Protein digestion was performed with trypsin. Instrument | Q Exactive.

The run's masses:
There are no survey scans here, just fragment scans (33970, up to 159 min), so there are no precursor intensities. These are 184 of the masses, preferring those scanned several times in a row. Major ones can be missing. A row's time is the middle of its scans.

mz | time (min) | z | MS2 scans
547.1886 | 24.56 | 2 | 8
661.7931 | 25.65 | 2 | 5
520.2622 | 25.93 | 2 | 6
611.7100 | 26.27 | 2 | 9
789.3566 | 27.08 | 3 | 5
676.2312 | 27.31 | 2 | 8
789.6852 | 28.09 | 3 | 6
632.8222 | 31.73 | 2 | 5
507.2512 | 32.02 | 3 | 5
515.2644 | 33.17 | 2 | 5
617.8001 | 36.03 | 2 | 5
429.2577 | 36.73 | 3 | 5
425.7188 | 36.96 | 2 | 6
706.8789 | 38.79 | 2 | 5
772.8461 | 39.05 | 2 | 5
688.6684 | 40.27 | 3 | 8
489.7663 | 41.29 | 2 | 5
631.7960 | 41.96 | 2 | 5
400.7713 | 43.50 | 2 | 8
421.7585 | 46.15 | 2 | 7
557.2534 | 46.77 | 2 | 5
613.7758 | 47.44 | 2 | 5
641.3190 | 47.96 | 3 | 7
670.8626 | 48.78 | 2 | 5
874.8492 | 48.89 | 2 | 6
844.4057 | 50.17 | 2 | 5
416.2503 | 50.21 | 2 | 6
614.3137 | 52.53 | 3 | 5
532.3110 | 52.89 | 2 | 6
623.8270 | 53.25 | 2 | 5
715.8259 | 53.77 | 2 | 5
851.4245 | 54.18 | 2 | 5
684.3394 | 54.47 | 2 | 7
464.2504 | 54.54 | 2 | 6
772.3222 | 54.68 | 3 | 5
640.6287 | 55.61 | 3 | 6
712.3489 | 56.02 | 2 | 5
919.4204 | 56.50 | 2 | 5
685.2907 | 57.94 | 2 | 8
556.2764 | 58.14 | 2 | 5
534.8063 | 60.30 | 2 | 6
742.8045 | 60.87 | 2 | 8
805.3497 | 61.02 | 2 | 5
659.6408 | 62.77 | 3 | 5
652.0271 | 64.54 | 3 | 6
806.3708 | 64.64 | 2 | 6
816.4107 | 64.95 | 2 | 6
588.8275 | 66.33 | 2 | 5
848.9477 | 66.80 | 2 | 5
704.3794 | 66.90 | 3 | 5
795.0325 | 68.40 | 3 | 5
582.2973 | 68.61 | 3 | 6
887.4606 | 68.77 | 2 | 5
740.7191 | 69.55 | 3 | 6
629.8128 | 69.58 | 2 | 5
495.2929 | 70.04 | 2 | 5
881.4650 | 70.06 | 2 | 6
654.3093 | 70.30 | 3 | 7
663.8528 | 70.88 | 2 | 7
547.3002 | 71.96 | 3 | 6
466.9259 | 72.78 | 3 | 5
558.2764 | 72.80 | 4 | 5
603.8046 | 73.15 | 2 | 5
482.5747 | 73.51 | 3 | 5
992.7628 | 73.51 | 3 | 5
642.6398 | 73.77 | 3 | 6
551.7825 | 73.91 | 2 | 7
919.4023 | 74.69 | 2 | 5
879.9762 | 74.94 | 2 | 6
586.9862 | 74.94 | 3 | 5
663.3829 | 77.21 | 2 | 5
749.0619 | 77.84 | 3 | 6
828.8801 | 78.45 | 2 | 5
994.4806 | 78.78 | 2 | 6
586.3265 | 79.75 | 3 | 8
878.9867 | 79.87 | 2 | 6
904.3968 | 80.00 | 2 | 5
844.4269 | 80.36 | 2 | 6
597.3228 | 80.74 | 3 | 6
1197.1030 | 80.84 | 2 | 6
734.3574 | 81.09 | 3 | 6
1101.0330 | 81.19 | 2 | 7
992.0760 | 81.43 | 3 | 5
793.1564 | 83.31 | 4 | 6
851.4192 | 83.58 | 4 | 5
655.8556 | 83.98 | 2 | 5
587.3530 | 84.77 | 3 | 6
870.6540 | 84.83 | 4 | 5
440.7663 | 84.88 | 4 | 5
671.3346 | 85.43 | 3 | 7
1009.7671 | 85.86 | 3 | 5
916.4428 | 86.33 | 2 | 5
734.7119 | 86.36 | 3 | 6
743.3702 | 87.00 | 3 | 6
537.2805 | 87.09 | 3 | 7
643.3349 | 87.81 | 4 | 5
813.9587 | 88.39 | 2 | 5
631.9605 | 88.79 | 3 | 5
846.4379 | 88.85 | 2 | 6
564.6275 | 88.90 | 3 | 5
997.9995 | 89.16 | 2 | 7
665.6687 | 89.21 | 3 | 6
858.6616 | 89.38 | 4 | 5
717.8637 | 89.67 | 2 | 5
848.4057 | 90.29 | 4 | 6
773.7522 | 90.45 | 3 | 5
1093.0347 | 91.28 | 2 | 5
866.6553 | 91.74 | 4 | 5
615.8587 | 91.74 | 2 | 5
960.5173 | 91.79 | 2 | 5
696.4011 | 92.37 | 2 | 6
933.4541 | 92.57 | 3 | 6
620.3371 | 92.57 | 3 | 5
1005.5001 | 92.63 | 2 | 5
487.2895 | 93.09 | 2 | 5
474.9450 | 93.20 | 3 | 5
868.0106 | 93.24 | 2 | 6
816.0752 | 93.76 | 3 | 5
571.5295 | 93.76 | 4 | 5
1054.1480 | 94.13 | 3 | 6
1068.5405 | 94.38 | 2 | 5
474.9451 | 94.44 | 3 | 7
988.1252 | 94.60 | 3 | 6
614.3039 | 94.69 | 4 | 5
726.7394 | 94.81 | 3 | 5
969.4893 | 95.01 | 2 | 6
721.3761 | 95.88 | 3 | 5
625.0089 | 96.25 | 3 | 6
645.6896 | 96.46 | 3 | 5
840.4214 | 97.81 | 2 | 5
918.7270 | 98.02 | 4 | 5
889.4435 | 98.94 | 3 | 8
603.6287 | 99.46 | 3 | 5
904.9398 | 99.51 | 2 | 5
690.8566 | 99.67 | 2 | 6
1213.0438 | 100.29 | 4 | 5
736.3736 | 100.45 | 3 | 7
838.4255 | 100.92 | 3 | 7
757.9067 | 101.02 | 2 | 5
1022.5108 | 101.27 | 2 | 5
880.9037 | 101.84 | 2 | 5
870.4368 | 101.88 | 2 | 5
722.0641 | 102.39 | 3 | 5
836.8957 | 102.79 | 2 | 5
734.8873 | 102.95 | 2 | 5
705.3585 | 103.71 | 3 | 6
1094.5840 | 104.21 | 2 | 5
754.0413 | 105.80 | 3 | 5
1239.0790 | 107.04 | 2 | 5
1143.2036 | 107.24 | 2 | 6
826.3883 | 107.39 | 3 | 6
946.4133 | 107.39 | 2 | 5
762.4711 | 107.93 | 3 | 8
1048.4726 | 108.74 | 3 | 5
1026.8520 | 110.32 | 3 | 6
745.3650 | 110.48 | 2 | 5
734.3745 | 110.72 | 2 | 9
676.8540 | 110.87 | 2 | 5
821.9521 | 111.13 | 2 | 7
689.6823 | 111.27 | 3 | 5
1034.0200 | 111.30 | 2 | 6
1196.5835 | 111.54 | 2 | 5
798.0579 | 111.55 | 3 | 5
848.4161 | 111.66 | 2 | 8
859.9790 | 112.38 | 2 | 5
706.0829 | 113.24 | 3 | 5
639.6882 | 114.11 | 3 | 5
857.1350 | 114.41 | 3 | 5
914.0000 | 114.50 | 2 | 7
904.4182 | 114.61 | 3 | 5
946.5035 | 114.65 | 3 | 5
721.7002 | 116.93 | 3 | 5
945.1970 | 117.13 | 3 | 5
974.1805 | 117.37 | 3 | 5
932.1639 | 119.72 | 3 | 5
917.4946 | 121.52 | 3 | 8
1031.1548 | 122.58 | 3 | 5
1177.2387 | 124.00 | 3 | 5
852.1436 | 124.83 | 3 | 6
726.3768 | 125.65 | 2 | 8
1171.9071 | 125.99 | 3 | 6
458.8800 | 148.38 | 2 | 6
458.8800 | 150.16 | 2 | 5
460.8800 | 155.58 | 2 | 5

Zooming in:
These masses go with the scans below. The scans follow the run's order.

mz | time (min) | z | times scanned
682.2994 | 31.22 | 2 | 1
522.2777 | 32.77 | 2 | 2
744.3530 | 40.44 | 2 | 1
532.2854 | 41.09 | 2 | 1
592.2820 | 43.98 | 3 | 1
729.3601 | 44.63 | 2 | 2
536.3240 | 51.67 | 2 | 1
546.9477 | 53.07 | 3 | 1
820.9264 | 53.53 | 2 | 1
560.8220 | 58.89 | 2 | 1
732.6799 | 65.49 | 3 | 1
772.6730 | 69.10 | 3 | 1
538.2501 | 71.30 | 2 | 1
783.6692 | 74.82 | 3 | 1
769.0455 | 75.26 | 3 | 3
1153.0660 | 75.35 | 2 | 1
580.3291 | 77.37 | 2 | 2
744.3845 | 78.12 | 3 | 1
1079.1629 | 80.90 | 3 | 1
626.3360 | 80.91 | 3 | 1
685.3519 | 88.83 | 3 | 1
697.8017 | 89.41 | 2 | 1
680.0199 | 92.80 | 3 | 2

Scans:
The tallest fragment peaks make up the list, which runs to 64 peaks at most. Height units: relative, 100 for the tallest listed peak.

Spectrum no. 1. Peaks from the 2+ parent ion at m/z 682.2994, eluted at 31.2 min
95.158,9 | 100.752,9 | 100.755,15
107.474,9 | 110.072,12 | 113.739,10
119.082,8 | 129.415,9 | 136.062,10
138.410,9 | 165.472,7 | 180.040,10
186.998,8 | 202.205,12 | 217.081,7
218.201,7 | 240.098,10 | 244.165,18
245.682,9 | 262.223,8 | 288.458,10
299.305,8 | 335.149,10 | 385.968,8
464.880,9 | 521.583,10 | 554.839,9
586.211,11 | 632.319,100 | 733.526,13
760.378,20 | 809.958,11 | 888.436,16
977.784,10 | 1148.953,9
Annotated peaks:
* 335.15 = y2
* 586.21 = b6-H2O
* 632.32 = y5
* 760.38 = y6
* 888.44 = y7
Sequence: GSDDTQQPSLC[Carbamidomethyl]R, probable

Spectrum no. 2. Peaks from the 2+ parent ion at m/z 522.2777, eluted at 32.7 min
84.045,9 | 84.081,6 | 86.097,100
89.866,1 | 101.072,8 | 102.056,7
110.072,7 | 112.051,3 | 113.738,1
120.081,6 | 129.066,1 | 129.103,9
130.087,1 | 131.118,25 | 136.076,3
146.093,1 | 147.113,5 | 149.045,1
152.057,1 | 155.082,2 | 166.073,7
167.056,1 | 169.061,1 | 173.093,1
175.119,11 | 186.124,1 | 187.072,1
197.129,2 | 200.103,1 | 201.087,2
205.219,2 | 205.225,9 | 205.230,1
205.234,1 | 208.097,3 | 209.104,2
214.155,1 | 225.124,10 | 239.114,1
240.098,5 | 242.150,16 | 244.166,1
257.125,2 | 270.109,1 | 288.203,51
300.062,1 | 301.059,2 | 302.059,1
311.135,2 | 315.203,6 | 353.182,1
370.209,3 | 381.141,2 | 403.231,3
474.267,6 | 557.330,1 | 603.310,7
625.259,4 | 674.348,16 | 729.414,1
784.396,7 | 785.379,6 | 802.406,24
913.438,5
Annotated peaks:
* 84.05 = immonium E-H2O
* 86.10 = immonium L/I
* 101.07 = immonium Q
* 102.06 = immonium E
* 175.12 = y1
* 214.16 = a2
* 225.12 = b2-NH3
* 242.15 = b2
* 257.13 = int(QQ)
* 288.20 = y2
* 353.18 = b3-NH3
* 370.21 = b3
* 674.35 = y5
* 784.40 = y6-H2O
* 785.38 = y6-NH3
* 802.41 = y6
* 913.44 = y7-NH3
Sequence: LQQEQELR, uncertain

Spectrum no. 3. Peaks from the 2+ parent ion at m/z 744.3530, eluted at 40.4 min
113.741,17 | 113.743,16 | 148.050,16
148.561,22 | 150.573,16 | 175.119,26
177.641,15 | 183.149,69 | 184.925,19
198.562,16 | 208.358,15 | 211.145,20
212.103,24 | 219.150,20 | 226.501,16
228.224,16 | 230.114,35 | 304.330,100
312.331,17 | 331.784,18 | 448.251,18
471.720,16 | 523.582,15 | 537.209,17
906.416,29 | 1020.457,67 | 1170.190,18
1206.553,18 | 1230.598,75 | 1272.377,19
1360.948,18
Annotated peaks:
* 175.12 = y1
* 230.11 = a2
* 448.25 = y4
* 906.42 = y8
* 1020.46 = y9
* 1230.60 = y11
Sequence: QEPLNAEEESSVR, probable

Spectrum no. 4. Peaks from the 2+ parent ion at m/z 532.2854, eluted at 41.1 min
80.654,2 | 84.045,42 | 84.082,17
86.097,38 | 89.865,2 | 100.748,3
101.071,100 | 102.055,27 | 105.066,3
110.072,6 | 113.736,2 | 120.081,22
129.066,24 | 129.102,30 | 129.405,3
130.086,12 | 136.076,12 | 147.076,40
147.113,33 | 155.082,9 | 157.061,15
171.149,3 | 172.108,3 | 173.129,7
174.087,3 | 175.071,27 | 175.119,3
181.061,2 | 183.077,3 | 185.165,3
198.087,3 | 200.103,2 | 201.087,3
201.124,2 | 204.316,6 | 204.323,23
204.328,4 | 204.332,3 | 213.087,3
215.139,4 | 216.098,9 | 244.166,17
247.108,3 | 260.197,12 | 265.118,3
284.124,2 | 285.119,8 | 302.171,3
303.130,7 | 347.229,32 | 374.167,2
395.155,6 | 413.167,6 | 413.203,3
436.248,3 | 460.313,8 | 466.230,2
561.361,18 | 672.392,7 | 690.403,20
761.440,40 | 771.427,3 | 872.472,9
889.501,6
Annotated peaks:
* 84.05 = immonium E-H2O
* 84.08 = immonium K-NH3
* 86.10 = immonium L/I
* 101.07 = immonium Q
* 102.06 = immonium E
* 129.10 = y1-H2O
* 130.09 = y1-NH3
* 147.08 = a2
* 147.11 = y1
* 157.06 = b2-H2O
* 172.11 = int(QA-CO)
* 173.13 = int(LS-CO)
* 175.07 = b2
* 183.08 = int(AE-H2O)
* 198.09 = int(SQ-H2O)
* 200.10 = int(QA)
* 201.09 = int(AE)
* 201.12 = int(LS)
* 215.14 = int(TL)
* 216.10 = int(SQ)
* 260.20 = y2
* 285.12 = b3-H2O
* 302.17 = int(TLS)
* 303.13 = b3
* 347.23 = y3
* 374.17 = b4
* 436.25 = y8-H2O^2
* 460.31 = y4
* 561.36 = y5
* 672.39 = y6-H2O
* 690.40 = y6
* 761.44 = y7
* 872.47 = y8-NH3
* 889.50 = y8
Sequence: SSQAETLSLK, secure

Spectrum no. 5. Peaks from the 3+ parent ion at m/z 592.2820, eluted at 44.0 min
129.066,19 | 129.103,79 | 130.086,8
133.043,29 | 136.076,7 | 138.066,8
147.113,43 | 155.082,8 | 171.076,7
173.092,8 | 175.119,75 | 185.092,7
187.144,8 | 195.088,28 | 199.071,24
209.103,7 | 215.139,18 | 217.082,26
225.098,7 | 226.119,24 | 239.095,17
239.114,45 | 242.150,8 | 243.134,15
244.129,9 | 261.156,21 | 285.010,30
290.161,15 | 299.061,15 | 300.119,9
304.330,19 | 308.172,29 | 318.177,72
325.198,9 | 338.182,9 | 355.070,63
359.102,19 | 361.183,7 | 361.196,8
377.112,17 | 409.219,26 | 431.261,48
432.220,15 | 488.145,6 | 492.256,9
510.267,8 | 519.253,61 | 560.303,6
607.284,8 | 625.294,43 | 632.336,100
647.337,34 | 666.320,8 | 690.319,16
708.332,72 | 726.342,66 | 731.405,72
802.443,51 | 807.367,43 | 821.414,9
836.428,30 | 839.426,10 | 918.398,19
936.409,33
Annotated peaks:
* 129.10 = y1-H2O
* 130.09 = y1-NH3
* 133.04 = immonium C(cam)
* 147.11 = y1
* 239.11 = b2
* 244.13 = y2-NH3
* 261.16 = y2
* 318.18 = y3
* 338.18 = b3
* 359.10 = int(EC[Carbamidomethyl]S-H2O)
* 377.11 = int(EC[Carbamidomethyl]S)
* 409.22 = b4
* 431.26 = y4
* 492.26 = b5-H2O
* 510.27 = b5
* 560.30 = y5
* 607.28 = b6-H2O
* 625.29 = b6
* 647.34 = y6
* 708.33 = b7-H2O
* 726.34 = b7
* 807.37 = y7
* 821.41 = b8-H2O
* 839.43 = b8
* 918.40 = y8-H2O
* 936.41 = y8
Sequence: HTVATDTLEC[Carbamidomethyl]SEIGNK, secure

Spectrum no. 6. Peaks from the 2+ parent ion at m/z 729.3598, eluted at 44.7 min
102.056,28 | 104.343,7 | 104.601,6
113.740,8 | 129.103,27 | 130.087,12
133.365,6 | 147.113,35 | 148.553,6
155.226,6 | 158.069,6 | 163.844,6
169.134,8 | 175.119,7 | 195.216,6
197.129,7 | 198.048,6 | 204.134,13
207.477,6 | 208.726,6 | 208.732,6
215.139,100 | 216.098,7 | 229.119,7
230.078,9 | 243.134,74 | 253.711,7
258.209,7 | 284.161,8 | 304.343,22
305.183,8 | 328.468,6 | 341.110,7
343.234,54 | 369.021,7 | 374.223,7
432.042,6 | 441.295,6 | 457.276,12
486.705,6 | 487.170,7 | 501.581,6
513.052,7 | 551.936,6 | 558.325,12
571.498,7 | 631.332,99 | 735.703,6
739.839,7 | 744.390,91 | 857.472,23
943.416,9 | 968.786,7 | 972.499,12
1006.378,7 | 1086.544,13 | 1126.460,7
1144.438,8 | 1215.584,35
Annotated peaks:
* 102.06 = immonium E
* 129.10 = y1-H2O
* 130.09 = y1-NH3
* 147.11 = y1
* 169.13 = int(PV-CO)
* 197.13 = int(PV)
* 215.14 = a2
* 216.10 = int(TN)
* 229.12 = int(DL)
* 230.08 = int(ND)
* 243.13 = b2
* 343.23 = y3
* 457.28 = y4
* 558.33 = y5
* 744.39 = y7
* 857.47 = y8
* 972.50 = y9
* 1086.54 = y10
* 1215.58 = y11
Sequence: IEENDLGETNPVK, secure

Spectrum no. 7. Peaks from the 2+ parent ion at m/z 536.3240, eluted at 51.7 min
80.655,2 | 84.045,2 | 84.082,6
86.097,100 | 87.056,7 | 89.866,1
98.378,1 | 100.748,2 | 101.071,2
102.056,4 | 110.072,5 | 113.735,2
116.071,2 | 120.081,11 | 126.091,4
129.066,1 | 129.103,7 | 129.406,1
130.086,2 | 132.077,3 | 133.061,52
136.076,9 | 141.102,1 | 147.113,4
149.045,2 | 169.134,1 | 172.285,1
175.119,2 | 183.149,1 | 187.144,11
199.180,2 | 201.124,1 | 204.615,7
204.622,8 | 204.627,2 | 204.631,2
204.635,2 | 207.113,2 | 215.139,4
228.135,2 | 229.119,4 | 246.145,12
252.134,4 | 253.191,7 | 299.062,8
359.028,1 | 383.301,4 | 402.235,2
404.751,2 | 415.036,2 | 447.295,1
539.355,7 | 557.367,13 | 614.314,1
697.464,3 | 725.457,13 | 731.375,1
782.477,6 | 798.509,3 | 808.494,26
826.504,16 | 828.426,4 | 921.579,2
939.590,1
Annotated peaks: no assignments
Sequence: unidentified

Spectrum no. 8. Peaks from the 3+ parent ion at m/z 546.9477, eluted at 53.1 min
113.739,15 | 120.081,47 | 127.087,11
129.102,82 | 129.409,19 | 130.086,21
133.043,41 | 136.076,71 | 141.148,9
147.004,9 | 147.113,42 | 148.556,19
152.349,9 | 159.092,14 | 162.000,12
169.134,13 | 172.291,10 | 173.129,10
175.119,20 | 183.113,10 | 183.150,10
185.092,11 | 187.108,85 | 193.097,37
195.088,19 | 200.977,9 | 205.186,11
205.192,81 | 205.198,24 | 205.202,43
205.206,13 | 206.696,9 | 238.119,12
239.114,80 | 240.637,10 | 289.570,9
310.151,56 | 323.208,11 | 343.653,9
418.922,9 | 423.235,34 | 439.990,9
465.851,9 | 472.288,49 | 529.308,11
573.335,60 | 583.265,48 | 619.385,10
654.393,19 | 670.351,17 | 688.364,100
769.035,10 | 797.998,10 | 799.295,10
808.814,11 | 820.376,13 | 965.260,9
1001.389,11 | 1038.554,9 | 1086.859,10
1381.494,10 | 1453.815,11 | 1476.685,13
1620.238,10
Annotated peaks:
* 133.04 = immonium C(cam)
* 175.12 = y1
* 239.11 = b2
* 310.15 = b3
* 423.24 = b4
* 472.29 = y4
* 573.34 = y5
* 583.27 = b5
* 670.35 = y6-H2O
* 688.36 = y6
* 820.38 = b8-H2O
* 1038.55 = y10-H2O
Sequence: THAIC[Carbamidomethyl]PGTIDTPSLR, secure

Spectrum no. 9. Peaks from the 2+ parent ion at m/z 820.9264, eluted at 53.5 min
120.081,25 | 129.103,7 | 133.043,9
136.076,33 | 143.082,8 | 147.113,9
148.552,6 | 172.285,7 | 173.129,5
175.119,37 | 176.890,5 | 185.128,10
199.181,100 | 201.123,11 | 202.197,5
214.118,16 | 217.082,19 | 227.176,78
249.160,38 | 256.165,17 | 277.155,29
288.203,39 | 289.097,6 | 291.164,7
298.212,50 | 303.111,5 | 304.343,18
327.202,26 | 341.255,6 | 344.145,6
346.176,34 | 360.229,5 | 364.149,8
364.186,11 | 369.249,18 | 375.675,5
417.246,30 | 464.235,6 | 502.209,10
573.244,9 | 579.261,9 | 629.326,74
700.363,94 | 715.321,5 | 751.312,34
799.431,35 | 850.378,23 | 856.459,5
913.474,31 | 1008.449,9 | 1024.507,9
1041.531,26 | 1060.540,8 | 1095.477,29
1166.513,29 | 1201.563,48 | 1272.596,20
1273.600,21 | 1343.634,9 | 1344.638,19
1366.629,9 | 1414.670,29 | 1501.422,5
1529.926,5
Annotated peaks:
* 133.04 = immonium C(cam)
* 143.08 = int(AA)
* 175.12 = y1
* 185.13 = int(IA)
* 199.18 = a2
* 214.12 = int(NV)
* 227.18 = b2
* 256.17 = int(IAA)
* 288.20 = y2
* 289.10 = int(C[Carbamidomethyl]Q)
* 298.21 = b3
* 303.11 = int(AAC[Carbamidomethyl])
* 327.20 = int(IAAA)
* 341.26 = a4
* 369.25 = b4
* 417.25 = y3
* 502.21 = int(C[Carbamidomethyl]QNV)
* 629.33 = y5
* 700.36 = y6
* 799.43 = y7
* 913.47 = y8
* 1024.51 = y9-NH3
* 1041.53 = y9
* 1201.56 = y10
* 1272.60 = y11
* 1273.60 = y11 M+1
* 1343.63 = y12
* 1414.67 = y13
Sequence: IIAAAC[Carbamidomethyl]QNVAPDEIR, secure
Further peaks fit a co-eluting peptide: LYSIASSAVGDDETSK (2+, m/z 821.90): y1 147.11, b2 277.16, b3 364.19, y4 464.24, y5 579.26, y7 751.31, y8 850.38, y10 1008.45, y11 1095.48, y12 1166.51, y14 1366.63

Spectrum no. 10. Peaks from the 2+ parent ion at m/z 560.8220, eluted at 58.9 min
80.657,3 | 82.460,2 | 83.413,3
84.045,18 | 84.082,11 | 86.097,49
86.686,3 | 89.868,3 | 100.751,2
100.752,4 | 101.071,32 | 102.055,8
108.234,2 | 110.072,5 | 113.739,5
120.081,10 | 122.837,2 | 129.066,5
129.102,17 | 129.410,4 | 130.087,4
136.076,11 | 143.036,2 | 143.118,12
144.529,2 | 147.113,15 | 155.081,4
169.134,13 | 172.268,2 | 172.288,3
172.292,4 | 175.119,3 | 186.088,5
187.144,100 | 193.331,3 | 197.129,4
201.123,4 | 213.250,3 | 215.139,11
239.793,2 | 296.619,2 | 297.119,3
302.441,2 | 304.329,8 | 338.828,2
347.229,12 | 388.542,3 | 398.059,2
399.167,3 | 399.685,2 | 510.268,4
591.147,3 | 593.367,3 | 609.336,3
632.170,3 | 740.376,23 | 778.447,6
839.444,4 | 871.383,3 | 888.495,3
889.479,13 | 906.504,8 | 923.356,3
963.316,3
Annotated peaks:
* 84.05 = immonium Q-NH3
* 84.08 = immonium K-NH3
* 86.10 = immonium L/I
* 101.07 = immonium Q
* 120.08 = immonium F
* 129.10 = y1-H2O
* 130.09 = y1-NH3
* 147.11 = y1
* 186.09 = int(QG)
* 187.14 = a2
* 197.13 = b2-H2O
* 201.12 = int(SL)
* 215.14 = b2
* 347.23 = y3
* 510.27 = b5-H2O
* 593.37 = y5
* 778.45 = y7
* 888.50 = y8-H2O
* 889.48 = y8-NH3
* 906.50 = y8
Sequence: TIQGQFVSLK, secure

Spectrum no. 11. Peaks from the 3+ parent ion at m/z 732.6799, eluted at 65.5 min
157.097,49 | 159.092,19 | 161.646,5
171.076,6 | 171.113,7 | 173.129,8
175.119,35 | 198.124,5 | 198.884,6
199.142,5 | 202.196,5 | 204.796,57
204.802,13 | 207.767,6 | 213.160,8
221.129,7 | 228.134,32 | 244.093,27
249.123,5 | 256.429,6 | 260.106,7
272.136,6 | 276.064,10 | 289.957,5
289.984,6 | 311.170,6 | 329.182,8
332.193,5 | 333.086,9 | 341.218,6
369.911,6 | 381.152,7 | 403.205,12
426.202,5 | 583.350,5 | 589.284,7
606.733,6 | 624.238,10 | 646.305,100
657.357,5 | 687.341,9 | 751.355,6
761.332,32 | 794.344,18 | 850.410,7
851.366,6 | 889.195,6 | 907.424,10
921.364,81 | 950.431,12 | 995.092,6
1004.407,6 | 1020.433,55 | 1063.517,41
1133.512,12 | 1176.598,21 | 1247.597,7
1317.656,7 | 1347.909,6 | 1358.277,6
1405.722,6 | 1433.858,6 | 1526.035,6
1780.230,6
Annotated peaks:
* 157.10 = b2
* 159.09 = immonium W
* 171.11 = int(VA)
* 175.12 = y1
* 213.16 = int(LV)
* 228.13 = b3
* 244.09 = int(DQ)
* 260.11 = int(VC[Carbamidomethyl])
* 272.14 = y2-NH3
* 276.06 = int(C[Carbamidomethyl]D)
* 333.09 = int(C[Carbamidomethyl]DG)
* 381.15 = int(DQH)
* 403.21 = y3
* 589.28 = y4
* 646.31 = y5
* 761.33 = y6
* 921.36 = y7
* 950.43 = b9
* 1020.43 = y8
* 1063.52 = b10
* 1133.51 = y9
* 1176.60 = b11
Sequence: GVAVDQHDQLLVC[Carbamidomethyl]DGWNNR, secure

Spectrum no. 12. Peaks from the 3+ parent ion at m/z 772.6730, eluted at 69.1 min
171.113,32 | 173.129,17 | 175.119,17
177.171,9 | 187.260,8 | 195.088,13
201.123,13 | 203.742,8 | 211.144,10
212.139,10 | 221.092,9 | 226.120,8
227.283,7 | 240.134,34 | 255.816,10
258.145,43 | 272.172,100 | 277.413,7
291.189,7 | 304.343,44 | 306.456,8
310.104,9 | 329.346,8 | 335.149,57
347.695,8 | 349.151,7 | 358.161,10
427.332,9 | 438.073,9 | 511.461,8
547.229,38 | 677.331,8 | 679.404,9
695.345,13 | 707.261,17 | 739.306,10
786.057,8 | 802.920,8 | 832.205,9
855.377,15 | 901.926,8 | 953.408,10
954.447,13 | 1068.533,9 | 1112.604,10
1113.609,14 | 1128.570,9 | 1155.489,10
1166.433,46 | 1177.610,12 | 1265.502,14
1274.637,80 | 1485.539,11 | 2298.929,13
Annotated peaks:
* 171.11 = b2
* 175.12 = y1
* 240.13 = b3-H2O
* 258.15 = b3
* 335.15 = y2
* 358.16 = int(VEE)
* 547.23 = y4
* 707.26 = y5
* 1166.43 = y9
* 1265.50 = y10
Sequence: IGSIVEEGEHVGESWC[Carbamidomethyl]PDC[Carbamidomethyl]R, probable

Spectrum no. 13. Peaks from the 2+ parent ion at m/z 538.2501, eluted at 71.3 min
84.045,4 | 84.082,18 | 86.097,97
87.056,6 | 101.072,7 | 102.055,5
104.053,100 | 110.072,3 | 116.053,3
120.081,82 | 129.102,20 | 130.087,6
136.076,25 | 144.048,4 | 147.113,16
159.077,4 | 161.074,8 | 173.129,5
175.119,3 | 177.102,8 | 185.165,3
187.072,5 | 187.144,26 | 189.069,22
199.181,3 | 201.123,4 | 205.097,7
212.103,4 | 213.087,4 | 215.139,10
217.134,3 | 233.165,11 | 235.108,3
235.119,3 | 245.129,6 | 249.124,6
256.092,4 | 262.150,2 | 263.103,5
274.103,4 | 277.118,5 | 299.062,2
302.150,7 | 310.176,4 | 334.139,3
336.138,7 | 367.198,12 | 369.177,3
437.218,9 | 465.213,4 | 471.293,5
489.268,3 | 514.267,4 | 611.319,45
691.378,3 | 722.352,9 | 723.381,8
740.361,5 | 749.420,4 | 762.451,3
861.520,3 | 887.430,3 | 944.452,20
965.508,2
Annotated peaks: no assignments
Sequence: no peptide assigned

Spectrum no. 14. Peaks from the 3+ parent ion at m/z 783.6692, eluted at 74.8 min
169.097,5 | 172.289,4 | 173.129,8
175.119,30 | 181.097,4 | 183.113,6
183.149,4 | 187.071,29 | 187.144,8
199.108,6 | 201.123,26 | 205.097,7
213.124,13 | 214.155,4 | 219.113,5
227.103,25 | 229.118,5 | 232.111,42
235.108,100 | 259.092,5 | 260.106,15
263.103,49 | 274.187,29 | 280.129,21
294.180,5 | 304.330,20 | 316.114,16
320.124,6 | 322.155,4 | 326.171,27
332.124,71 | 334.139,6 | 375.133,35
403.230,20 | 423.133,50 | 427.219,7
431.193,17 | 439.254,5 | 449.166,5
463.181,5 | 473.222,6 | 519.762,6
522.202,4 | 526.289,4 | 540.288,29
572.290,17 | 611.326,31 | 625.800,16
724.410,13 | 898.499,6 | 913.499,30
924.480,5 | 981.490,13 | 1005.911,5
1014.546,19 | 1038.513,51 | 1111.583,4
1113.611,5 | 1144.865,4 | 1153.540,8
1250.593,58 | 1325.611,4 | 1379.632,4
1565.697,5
Annotated peaks:
* 175.12 = y1
* 187.07 = int(GE)
* 199.11 = int(EP-CO)
* 201.12 = int(EV-CO)
* 205.10 = int(FG)
* 227.10 = int(EP)
* 229.12 = int(EV)
* 232.11 = int(C[Carbamidomethyl]V-CO)
* 235.11 = a2
* 259.09 = int(EE)
* 260.11 = int(C[Carbamidomethyl]V)
* 263.10 = b2
* 274.19 = y2
* 316.11 = int(GEE)
* 320.12 = int(DFG)
* 334.14 = int(FGE)
* 375.13 = int(C[Carbamidomethyl]VD)
* 403.23 = y3
* 423.13 = b3
* 449.17 = int(DFGE)
* 463.18 = int(FGEE)
* 519.76 = y9^2
* 522.20 = b4
* 540.29 = y4
* 611.33 = y5
* 625.80 = y11^2
* 724.41 = y6
* 981.49 = y8
* 1038.51 = y9
* 1153.54 = y10
* 1250.59 = y11
* 1379.63 = y12
* 1565.70 = y14
Sequence: DFC[Carbamidomethyl]VDFGEEPDGPC[Carbamidomethyl]LAHEVR, secure

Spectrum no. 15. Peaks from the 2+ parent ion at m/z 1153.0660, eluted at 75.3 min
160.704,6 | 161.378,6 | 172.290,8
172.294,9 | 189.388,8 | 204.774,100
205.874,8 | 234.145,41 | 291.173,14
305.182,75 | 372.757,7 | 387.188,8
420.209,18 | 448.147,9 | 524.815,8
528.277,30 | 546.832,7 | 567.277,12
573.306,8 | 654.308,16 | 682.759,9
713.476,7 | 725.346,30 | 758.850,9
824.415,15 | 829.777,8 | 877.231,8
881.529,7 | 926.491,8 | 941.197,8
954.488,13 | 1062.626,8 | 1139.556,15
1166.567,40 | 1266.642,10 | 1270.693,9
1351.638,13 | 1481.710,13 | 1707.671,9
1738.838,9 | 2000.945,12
Annotated peaks:
* 234.15 = y2
* 305.18 = y3
* 387.19 = int(SEVA)
* 420.21 = y4
* 528.28 = b4
* 567.28 = y5
* 654.31 = y6
* 725.35 = y7
* 824.42 = y8
* 926.49 = a8
* 954.49 = b8
* 1139.56 = y11
* 1166.57 = b10
* 1351.64 = y13
* 1481.71 = b13
* 1738.84 = b16
* 2000.95 = b18
Sequence: EELRPESLPDVSEVASFDASK, secure

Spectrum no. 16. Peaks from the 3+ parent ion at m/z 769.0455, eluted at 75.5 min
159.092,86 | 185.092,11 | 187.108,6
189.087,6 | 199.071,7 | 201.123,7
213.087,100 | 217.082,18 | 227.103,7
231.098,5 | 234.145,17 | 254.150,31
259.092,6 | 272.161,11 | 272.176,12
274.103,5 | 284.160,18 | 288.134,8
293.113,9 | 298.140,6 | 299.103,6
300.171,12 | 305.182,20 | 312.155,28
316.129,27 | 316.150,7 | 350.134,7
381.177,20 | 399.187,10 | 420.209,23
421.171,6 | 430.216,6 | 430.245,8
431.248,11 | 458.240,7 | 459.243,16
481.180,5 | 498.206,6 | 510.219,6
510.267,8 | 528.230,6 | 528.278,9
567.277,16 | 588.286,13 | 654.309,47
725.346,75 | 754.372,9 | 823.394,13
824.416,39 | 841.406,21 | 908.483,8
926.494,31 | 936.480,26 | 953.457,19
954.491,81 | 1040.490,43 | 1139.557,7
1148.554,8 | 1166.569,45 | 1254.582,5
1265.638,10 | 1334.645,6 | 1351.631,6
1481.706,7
The same neutral mass as scan 15, in a different charge state and at about the same time. Recurring here: scan 15's y3, y4, y5, y6, y7, y8, y11 and y13.
Annotated peaks:
* 185.09 = int(PD-CO)
* 187.11 = int(VS)
* 189.09 = int(ES-CO)
* 199.07 = int(ES-H2O)
* 201.12 = int(SL)
* 213.09 = int(PD)
* 217.08 = int(ES)
* 227.10 = int(PE)
* 231.10 = a2
* 234.15 = y2
* 259.09 = b2
* 274.10 = int(DAS)
* 298.14 = int(VSE-H2O)
* 305.18 = y3
* 312.16 = int(PDV)
* 316.15 = int(VSE)
* 350.13 = int(SFD)
* 399.19 = int(PDVS)
* 420.21 = y4
* 421.17 = int(ASFD)
* 510.27 = b4-H2O
* 528.23 = int(PDVSE)
* 528.28 = b4
* 567.28 = y5
* 654.31 = y6
* 725.35 = y7
* 754.37 = b6
* 823.39 = b7-H2O
* 824.42 = y8
* 841.41 = b7
* 926.49 = a8
* 936.48 = b8-H2O
* 953.46 = y9
* 954.49 = b8
* 1040.49 = y10
* 1139.56 = y11
* 1148.55 = b10-H2O
* 1166.57 = b10
* 1254.58 = y12
* 1265.64 = b11
* 1351.63 = y13
* 1481.71 = b13
Sequence: EELRPESLPDVSEVASFDASK, secure

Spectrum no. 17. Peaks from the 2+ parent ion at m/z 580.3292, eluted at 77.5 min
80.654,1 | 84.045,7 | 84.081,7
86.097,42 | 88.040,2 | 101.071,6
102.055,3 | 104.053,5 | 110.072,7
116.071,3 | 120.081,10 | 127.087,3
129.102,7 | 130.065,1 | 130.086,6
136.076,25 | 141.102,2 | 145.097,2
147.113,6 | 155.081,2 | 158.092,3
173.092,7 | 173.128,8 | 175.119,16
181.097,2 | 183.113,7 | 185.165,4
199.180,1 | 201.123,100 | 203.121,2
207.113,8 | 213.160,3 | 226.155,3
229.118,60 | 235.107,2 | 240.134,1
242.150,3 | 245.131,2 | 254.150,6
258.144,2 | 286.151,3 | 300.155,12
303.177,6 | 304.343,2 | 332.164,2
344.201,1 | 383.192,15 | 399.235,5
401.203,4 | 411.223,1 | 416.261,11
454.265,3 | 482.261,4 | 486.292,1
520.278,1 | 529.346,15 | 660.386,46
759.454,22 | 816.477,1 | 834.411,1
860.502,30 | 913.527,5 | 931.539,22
Annotated peaks:
* 84.05 = immonium Q-NH3
* 86.10 = immonium L/I
* 88.04 = a1
* 101.07 = immonium Q
* 104.05 = immonium M
* 145.10 = int(AT-CO)
* 155.08 = int(AT-H2O)
* 158.09 = y1-NH3
* 173.09 = int(AT)
* 175.12 = y1
* 201.12 = a2
* 229.12 = b2
* 242.15 = int(LQ)
* 245.13 = int(MI)
* 286.15 = y2-NH3
* 300.16 = b3
* 303.18 = y2
* 332.16 = int(TVM)
* 344.20 = int(VMI)
* 383.19 = b4-H2O
* 399.24 = y3-NH3
* 401.20 = b4
* 416.26 = y3
* 482.26 = b5-H2O
* 529.35 = y4
* 660.39 = y5
* 759.45 = y6
* 860.50 = y7
* 913.53 = y8-H2O
* 931.54 = y8
Sequence: DLATVMILQR, secure

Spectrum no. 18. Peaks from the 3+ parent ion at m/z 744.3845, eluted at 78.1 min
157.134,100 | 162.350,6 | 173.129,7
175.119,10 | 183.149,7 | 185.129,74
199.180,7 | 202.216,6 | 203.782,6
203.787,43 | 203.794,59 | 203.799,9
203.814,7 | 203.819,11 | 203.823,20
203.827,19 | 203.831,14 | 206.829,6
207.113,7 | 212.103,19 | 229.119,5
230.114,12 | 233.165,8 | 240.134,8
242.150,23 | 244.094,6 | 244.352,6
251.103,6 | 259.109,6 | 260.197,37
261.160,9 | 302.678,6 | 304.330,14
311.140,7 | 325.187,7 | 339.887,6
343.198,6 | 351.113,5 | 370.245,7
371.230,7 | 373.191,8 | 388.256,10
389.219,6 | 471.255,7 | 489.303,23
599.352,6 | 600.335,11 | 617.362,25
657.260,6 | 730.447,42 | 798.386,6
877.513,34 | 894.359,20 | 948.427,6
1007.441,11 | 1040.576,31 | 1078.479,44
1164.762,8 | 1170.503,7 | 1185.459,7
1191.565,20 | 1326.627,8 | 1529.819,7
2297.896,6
Annotated peaks:
* 157.13 = a2
* 185.13 = b2
* 212.10 = int(QT-H2O)
* 230.11 = int(QT)
* 233.17 = int(FL-CO)
* 242.15 = int(LQ)
* 244.09 = int(DQ)
* 251.10 = int(YS)
* 260.20 = y2
* 261.16 = int(FL)
* 311.14 = int(YF)
* 325.19 = int(LQT-H2O)
* 343.20 = int(LQT)
* 370.25 = y3-H2O
* 371.23 = y3-NH3
* 388.26 = y3
* 389.22 = int(FLQ)
* 471.26 = int(LQTQ)
* 489.30 = y4
* 599.35 = y5-H2O
* 600.34 = y5-NH3
* 617.36 = y5
* 730.45 = y6
* 877.51 = y7
* 1040.58 = y8
* 1078.48 = b9
* 1191.57 = b10
Sequence: LAYSDQRDEIYFLQTQIK, secure

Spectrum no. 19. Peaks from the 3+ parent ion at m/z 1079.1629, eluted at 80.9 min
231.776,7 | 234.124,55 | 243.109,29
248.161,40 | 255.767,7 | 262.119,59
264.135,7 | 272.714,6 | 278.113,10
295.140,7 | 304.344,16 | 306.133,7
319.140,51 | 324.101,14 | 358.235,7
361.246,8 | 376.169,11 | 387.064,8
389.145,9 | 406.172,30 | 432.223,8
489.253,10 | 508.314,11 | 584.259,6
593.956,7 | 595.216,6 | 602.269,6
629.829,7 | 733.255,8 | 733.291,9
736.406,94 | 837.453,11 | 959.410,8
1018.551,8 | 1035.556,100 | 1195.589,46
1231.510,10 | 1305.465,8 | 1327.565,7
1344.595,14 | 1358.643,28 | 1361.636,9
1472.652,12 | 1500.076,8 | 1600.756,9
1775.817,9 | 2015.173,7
Annotated peaks:
* 234.12 = a2
* 243.11 = int(NQ)
* 248.16 = y2
* 262.12 = b2
* 278.11 = int(YN)
* 319.14 = b3
* 324.10 = int(YC[Carbamidomethyl])
* 361.25 = y3
* 376.17 = int(PMF)
* 406.17 = int(QYN)
* 432.22 = b4
* 489.25 = int(PMFL)
* 508.31 = y4
* 736.41 = y6
* 837.45 = y7
* 959.41 = b8
* 1035.56 = y9
* 1195.59 = y10
* 1231.51 = b11
* 1327.57 = b12-NH3
* 1344.60 = b12
* 1358.64 = y11
* 1472.65 = b13
* 1600.76 = y13
Sequence: NFGLC[Carbamidomethyl]TEHTGNLQYNQYC[Carbamidomethyl]PTTPMFLTK, secure

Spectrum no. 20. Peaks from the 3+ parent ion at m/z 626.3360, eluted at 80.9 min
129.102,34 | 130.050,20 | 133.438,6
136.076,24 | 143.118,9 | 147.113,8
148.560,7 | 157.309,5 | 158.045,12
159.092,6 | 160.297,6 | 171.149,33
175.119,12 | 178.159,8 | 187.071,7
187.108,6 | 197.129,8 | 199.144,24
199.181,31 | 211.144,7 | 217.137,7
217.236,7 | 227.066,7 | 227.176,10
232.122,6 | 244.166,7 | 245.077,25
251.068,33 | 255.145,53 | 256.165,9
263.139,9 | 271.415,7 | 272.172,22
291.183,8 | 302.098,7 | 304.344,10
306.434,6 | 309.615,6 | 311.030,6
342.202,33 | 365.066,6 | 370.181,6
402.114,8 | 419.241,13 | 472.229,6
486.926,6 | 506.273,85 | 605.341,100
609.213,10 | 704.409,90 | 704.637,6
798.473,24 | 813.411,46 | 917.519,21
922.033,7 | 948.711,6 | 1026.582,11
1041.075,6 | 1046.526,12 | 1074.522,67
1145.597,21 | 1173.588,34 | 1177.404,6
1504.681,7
Annotated peaks:
* 171.15 = int(VV-CO)
* 175.12 = y1
* 187.07 = int(GE)
* 187.11 = int(VS)
* 199.14 = int(VV)
* 227.07 = int(ED-H2O)
* 245.08 = int(ED)
* 255.15 = y2-NH3
* 256.17 = int(GVV)
* 272.17 = y2
* 302.10 = int(GED)
* 419.24 = y3
* 472.23 = b8-NH3^2
* 506.27 = y4
* 605.34 = y5
* 704.41 = y6
* 813.41 = b7
* 917.52 = y9
* 1046.53 = a10
* 1074.52 = b10
* 1145.60 = a11
* 1173.59 = b11
Sequence: LREIGEDFGGVVVSFPR, secure

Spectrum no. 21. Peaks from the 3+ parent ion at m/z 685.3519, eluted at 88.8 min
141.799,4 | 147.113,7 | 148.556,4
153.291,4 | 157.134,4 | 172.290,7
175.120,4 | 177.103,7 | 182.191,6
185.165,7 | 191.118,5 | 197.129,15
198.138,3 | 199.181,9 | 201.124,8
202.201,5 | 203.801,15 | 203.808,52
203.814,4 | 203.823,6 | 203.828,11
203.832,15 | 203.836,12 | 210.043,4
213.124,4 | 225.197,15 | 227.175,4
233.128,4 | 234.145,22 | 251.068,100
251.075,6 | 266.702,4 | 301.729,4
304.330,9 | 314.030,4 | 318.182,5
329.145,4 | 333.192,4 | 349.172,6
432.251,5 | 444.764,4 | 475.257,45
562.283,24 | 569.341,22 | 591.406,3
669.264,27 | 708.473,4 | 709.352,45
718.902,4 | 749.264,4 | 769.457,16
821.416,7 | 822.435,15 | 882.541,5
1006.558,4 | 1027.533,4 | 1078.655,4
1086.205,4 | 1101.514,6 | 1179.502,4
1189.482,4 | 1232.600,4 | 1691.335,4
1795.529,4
Annotated peaks:
* 147.11 = y1
* 234.15 = y2
* 349.17 = y3
* 562.28 = y6
* 709.35 = y7
* 822.44 = y8
* 1006.56 = y10
* 1101.51 = b11-H2O
* 1232.60 = b12
Sequence: EGAM[Oxidation]SRPFGVALLFGGVDSK, probable

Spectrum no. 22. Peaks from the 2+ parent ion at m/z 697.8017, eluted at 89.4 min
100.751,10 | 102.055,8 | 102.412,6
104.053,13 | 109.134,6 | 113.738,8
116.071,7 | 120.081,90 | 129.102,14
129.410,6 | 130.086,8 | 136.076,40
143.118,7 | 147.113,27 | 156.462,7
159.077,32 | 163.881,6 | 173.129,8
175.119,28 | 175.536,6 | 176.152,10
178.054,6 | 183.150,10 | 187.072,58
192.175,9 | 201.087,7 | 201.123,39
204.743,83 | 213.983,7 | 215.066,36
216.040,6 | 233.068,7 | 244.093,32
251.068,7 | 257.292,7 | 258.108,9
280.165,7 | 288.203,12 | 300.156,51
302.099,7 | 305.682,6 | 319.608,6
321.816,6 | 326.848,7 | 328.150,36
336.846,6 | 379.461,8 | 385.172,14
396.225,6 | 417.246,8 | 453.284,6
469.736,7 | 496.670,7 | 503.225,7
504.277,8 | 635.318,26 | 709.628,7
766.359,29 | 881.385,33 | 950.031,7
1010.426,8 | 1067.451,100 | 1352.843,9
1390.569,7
Annotated peaks:
* 102.06 = immonium E
* 104.05 = immonium M
* 175.12 = y1
* 187.07 = a2
* 215.07 = b2
* 288.20 = y2
* 300.16 = a3
* 302.10 = int(GED)
* 328.15 = b3
* 385.17 = b4
* 417.25 = y3
* 504.28 = y4
* 635.32 = y5
* 766.36 = y6
* 881.39 = y7
* 1010.43 = y8
* 1067.45 = y9
Sequence: [Acetyl]-GDIGEDMMSELR, secure

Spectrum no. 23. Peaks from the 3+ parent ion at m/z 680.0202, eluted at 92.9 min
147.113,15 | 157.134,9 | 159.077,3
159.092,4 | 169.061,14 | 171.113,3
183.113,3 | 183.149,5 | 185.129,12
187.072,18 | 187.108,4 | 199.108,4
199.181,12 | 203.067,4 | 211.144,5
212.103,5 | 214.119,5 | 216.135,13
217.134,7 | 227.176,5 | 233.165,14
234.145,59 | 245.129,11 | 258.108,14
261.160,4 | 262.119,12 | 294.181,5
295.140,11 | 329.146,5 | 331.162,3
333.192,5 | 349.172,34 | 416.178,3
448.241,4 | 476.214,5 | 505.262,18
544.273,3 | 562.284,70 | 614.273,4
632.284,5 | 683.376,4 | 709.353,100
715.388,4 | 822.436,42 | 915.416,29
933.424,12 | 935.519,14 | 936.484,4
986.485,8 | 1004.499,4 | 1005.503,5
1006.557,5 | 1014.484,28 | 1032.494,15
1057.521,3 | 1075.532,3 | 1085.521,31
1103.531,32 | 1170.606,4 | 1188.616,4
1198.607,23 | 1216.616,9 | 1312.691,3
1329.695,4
Relative to scan 21, this peptide measures about 16.00 Da lighter. The peaks in common include that scan's y1, y2, y3, y6, y7, y8 and y10. Moved by the same mass: scan 21's b12 to 1216.62.
Annotated peaks:
* 147.11 = y1
* 157.13 = int(AL-CO)
* 159.08 = a2
* 169.06 = b2-H2O
* 171.11 = int(VA)
* 185.13 = int(AL)
* 187.07 = b2
* 199.18 = int(LL-CO)
* 203.07 = int(DS)
* 214.12 = int(GGV)
* 216.14 = y2-H2O
* 217.13 = int(PF-CO)
* 227.18 = int(LL)
* 233.17 = int(LF-CO)
* 234.15 = y2
* 245.13 = int(PF)
* 258.11 = b3
* 261.16 = int(LF)
* 262.12 = int(FGG)
* 329.15 = int(GGVD)
* 331.16 = y3-H2O
* 349.17 = y3
* 448.24 = y4
* 505.26 = y5
* 544.27 = y6-H2O
* 562.28 = y6
* 614.27 = b6-H2O
* 632.28 = b6
* 709.35 = y7
* 822.44 = y8
* 915.42 = b9-H2O
* 933.42 = b9
* 935.52 = y9
* 1004.50 = a10
* 1006.56 = y10
* 1014.48 = b10-H2O
* 1032.49 = b10
* 1075.53 = a11
* 1085.52 = b11-H2O
* 1103.53 = b11
* 1188.62 = a12
* 1198.61 = b12-H2O
* 1216.62 = b12
* 1329.70 = b13
Sequence: EGAMSRPFGVALLFGGVDSK, secure

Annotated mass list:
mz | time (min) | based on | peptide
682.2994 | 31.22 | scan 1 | GSDDTQQPSLC[Carbamidomethyl]R
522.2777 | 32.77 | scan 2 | LQQEQELR (uncertain)
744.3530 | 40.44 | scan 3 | QEPLNAEEESSVR
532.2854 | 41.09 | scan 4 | SSQAETLSLK
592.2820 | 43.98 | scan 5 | HTVATDTLEC[Carbamidomethyl]SEIGNK
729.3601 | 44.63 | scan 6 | IEENDLGETNPVK
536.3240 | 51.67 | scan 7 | not assigned
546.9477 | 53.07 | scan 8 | THAIC[Carbamidomethyl]PGTIDTPSLR
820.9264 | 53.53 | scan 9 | IIAAAC[Carbamidomethyl]QNVAPDEIR
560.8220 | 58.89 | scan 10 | TIQGQFVSLK
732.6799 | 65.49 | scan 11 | GVAVDQHDQLLVC[Carbamidomethyl]DGWNNR
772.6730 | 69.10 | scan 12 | IGSIVEEGEHVGESWC[Carbamidomethyl]PDC[Carbamidomethyl]R
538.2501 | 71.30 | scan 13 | not assigned
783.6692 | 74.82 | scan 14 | DFC[Carbamidomethyl]VDFGEEPDGPC[Carbamidomethyl]LAHEVR
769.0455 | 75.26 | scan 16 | EELRPESLPDVSEVASFDASK
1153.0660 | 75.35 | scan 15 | EELRPESLPDVSEVASFDASK
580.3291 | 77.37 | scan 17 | DLATVMILQR
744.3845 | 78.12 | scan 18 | LAYSDQRDEIYFLQTQIK
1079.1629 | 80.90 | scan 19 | NFGLC[Carbamidomethyl]TEHTGNLQYNQYC[Carbamidomethyl]PTTPMFLTK
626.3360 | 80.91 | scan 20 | LREIGEDFGGVVVSFPR
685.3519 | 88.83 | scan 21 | EGAM[Oxidation]SRPFGVALLFGGVDSK
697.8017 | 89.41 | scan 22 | [Acetyl]-GDIGEDMMSELR
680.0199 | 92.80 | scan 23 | EGAMSRPFGVALLFGGVDSK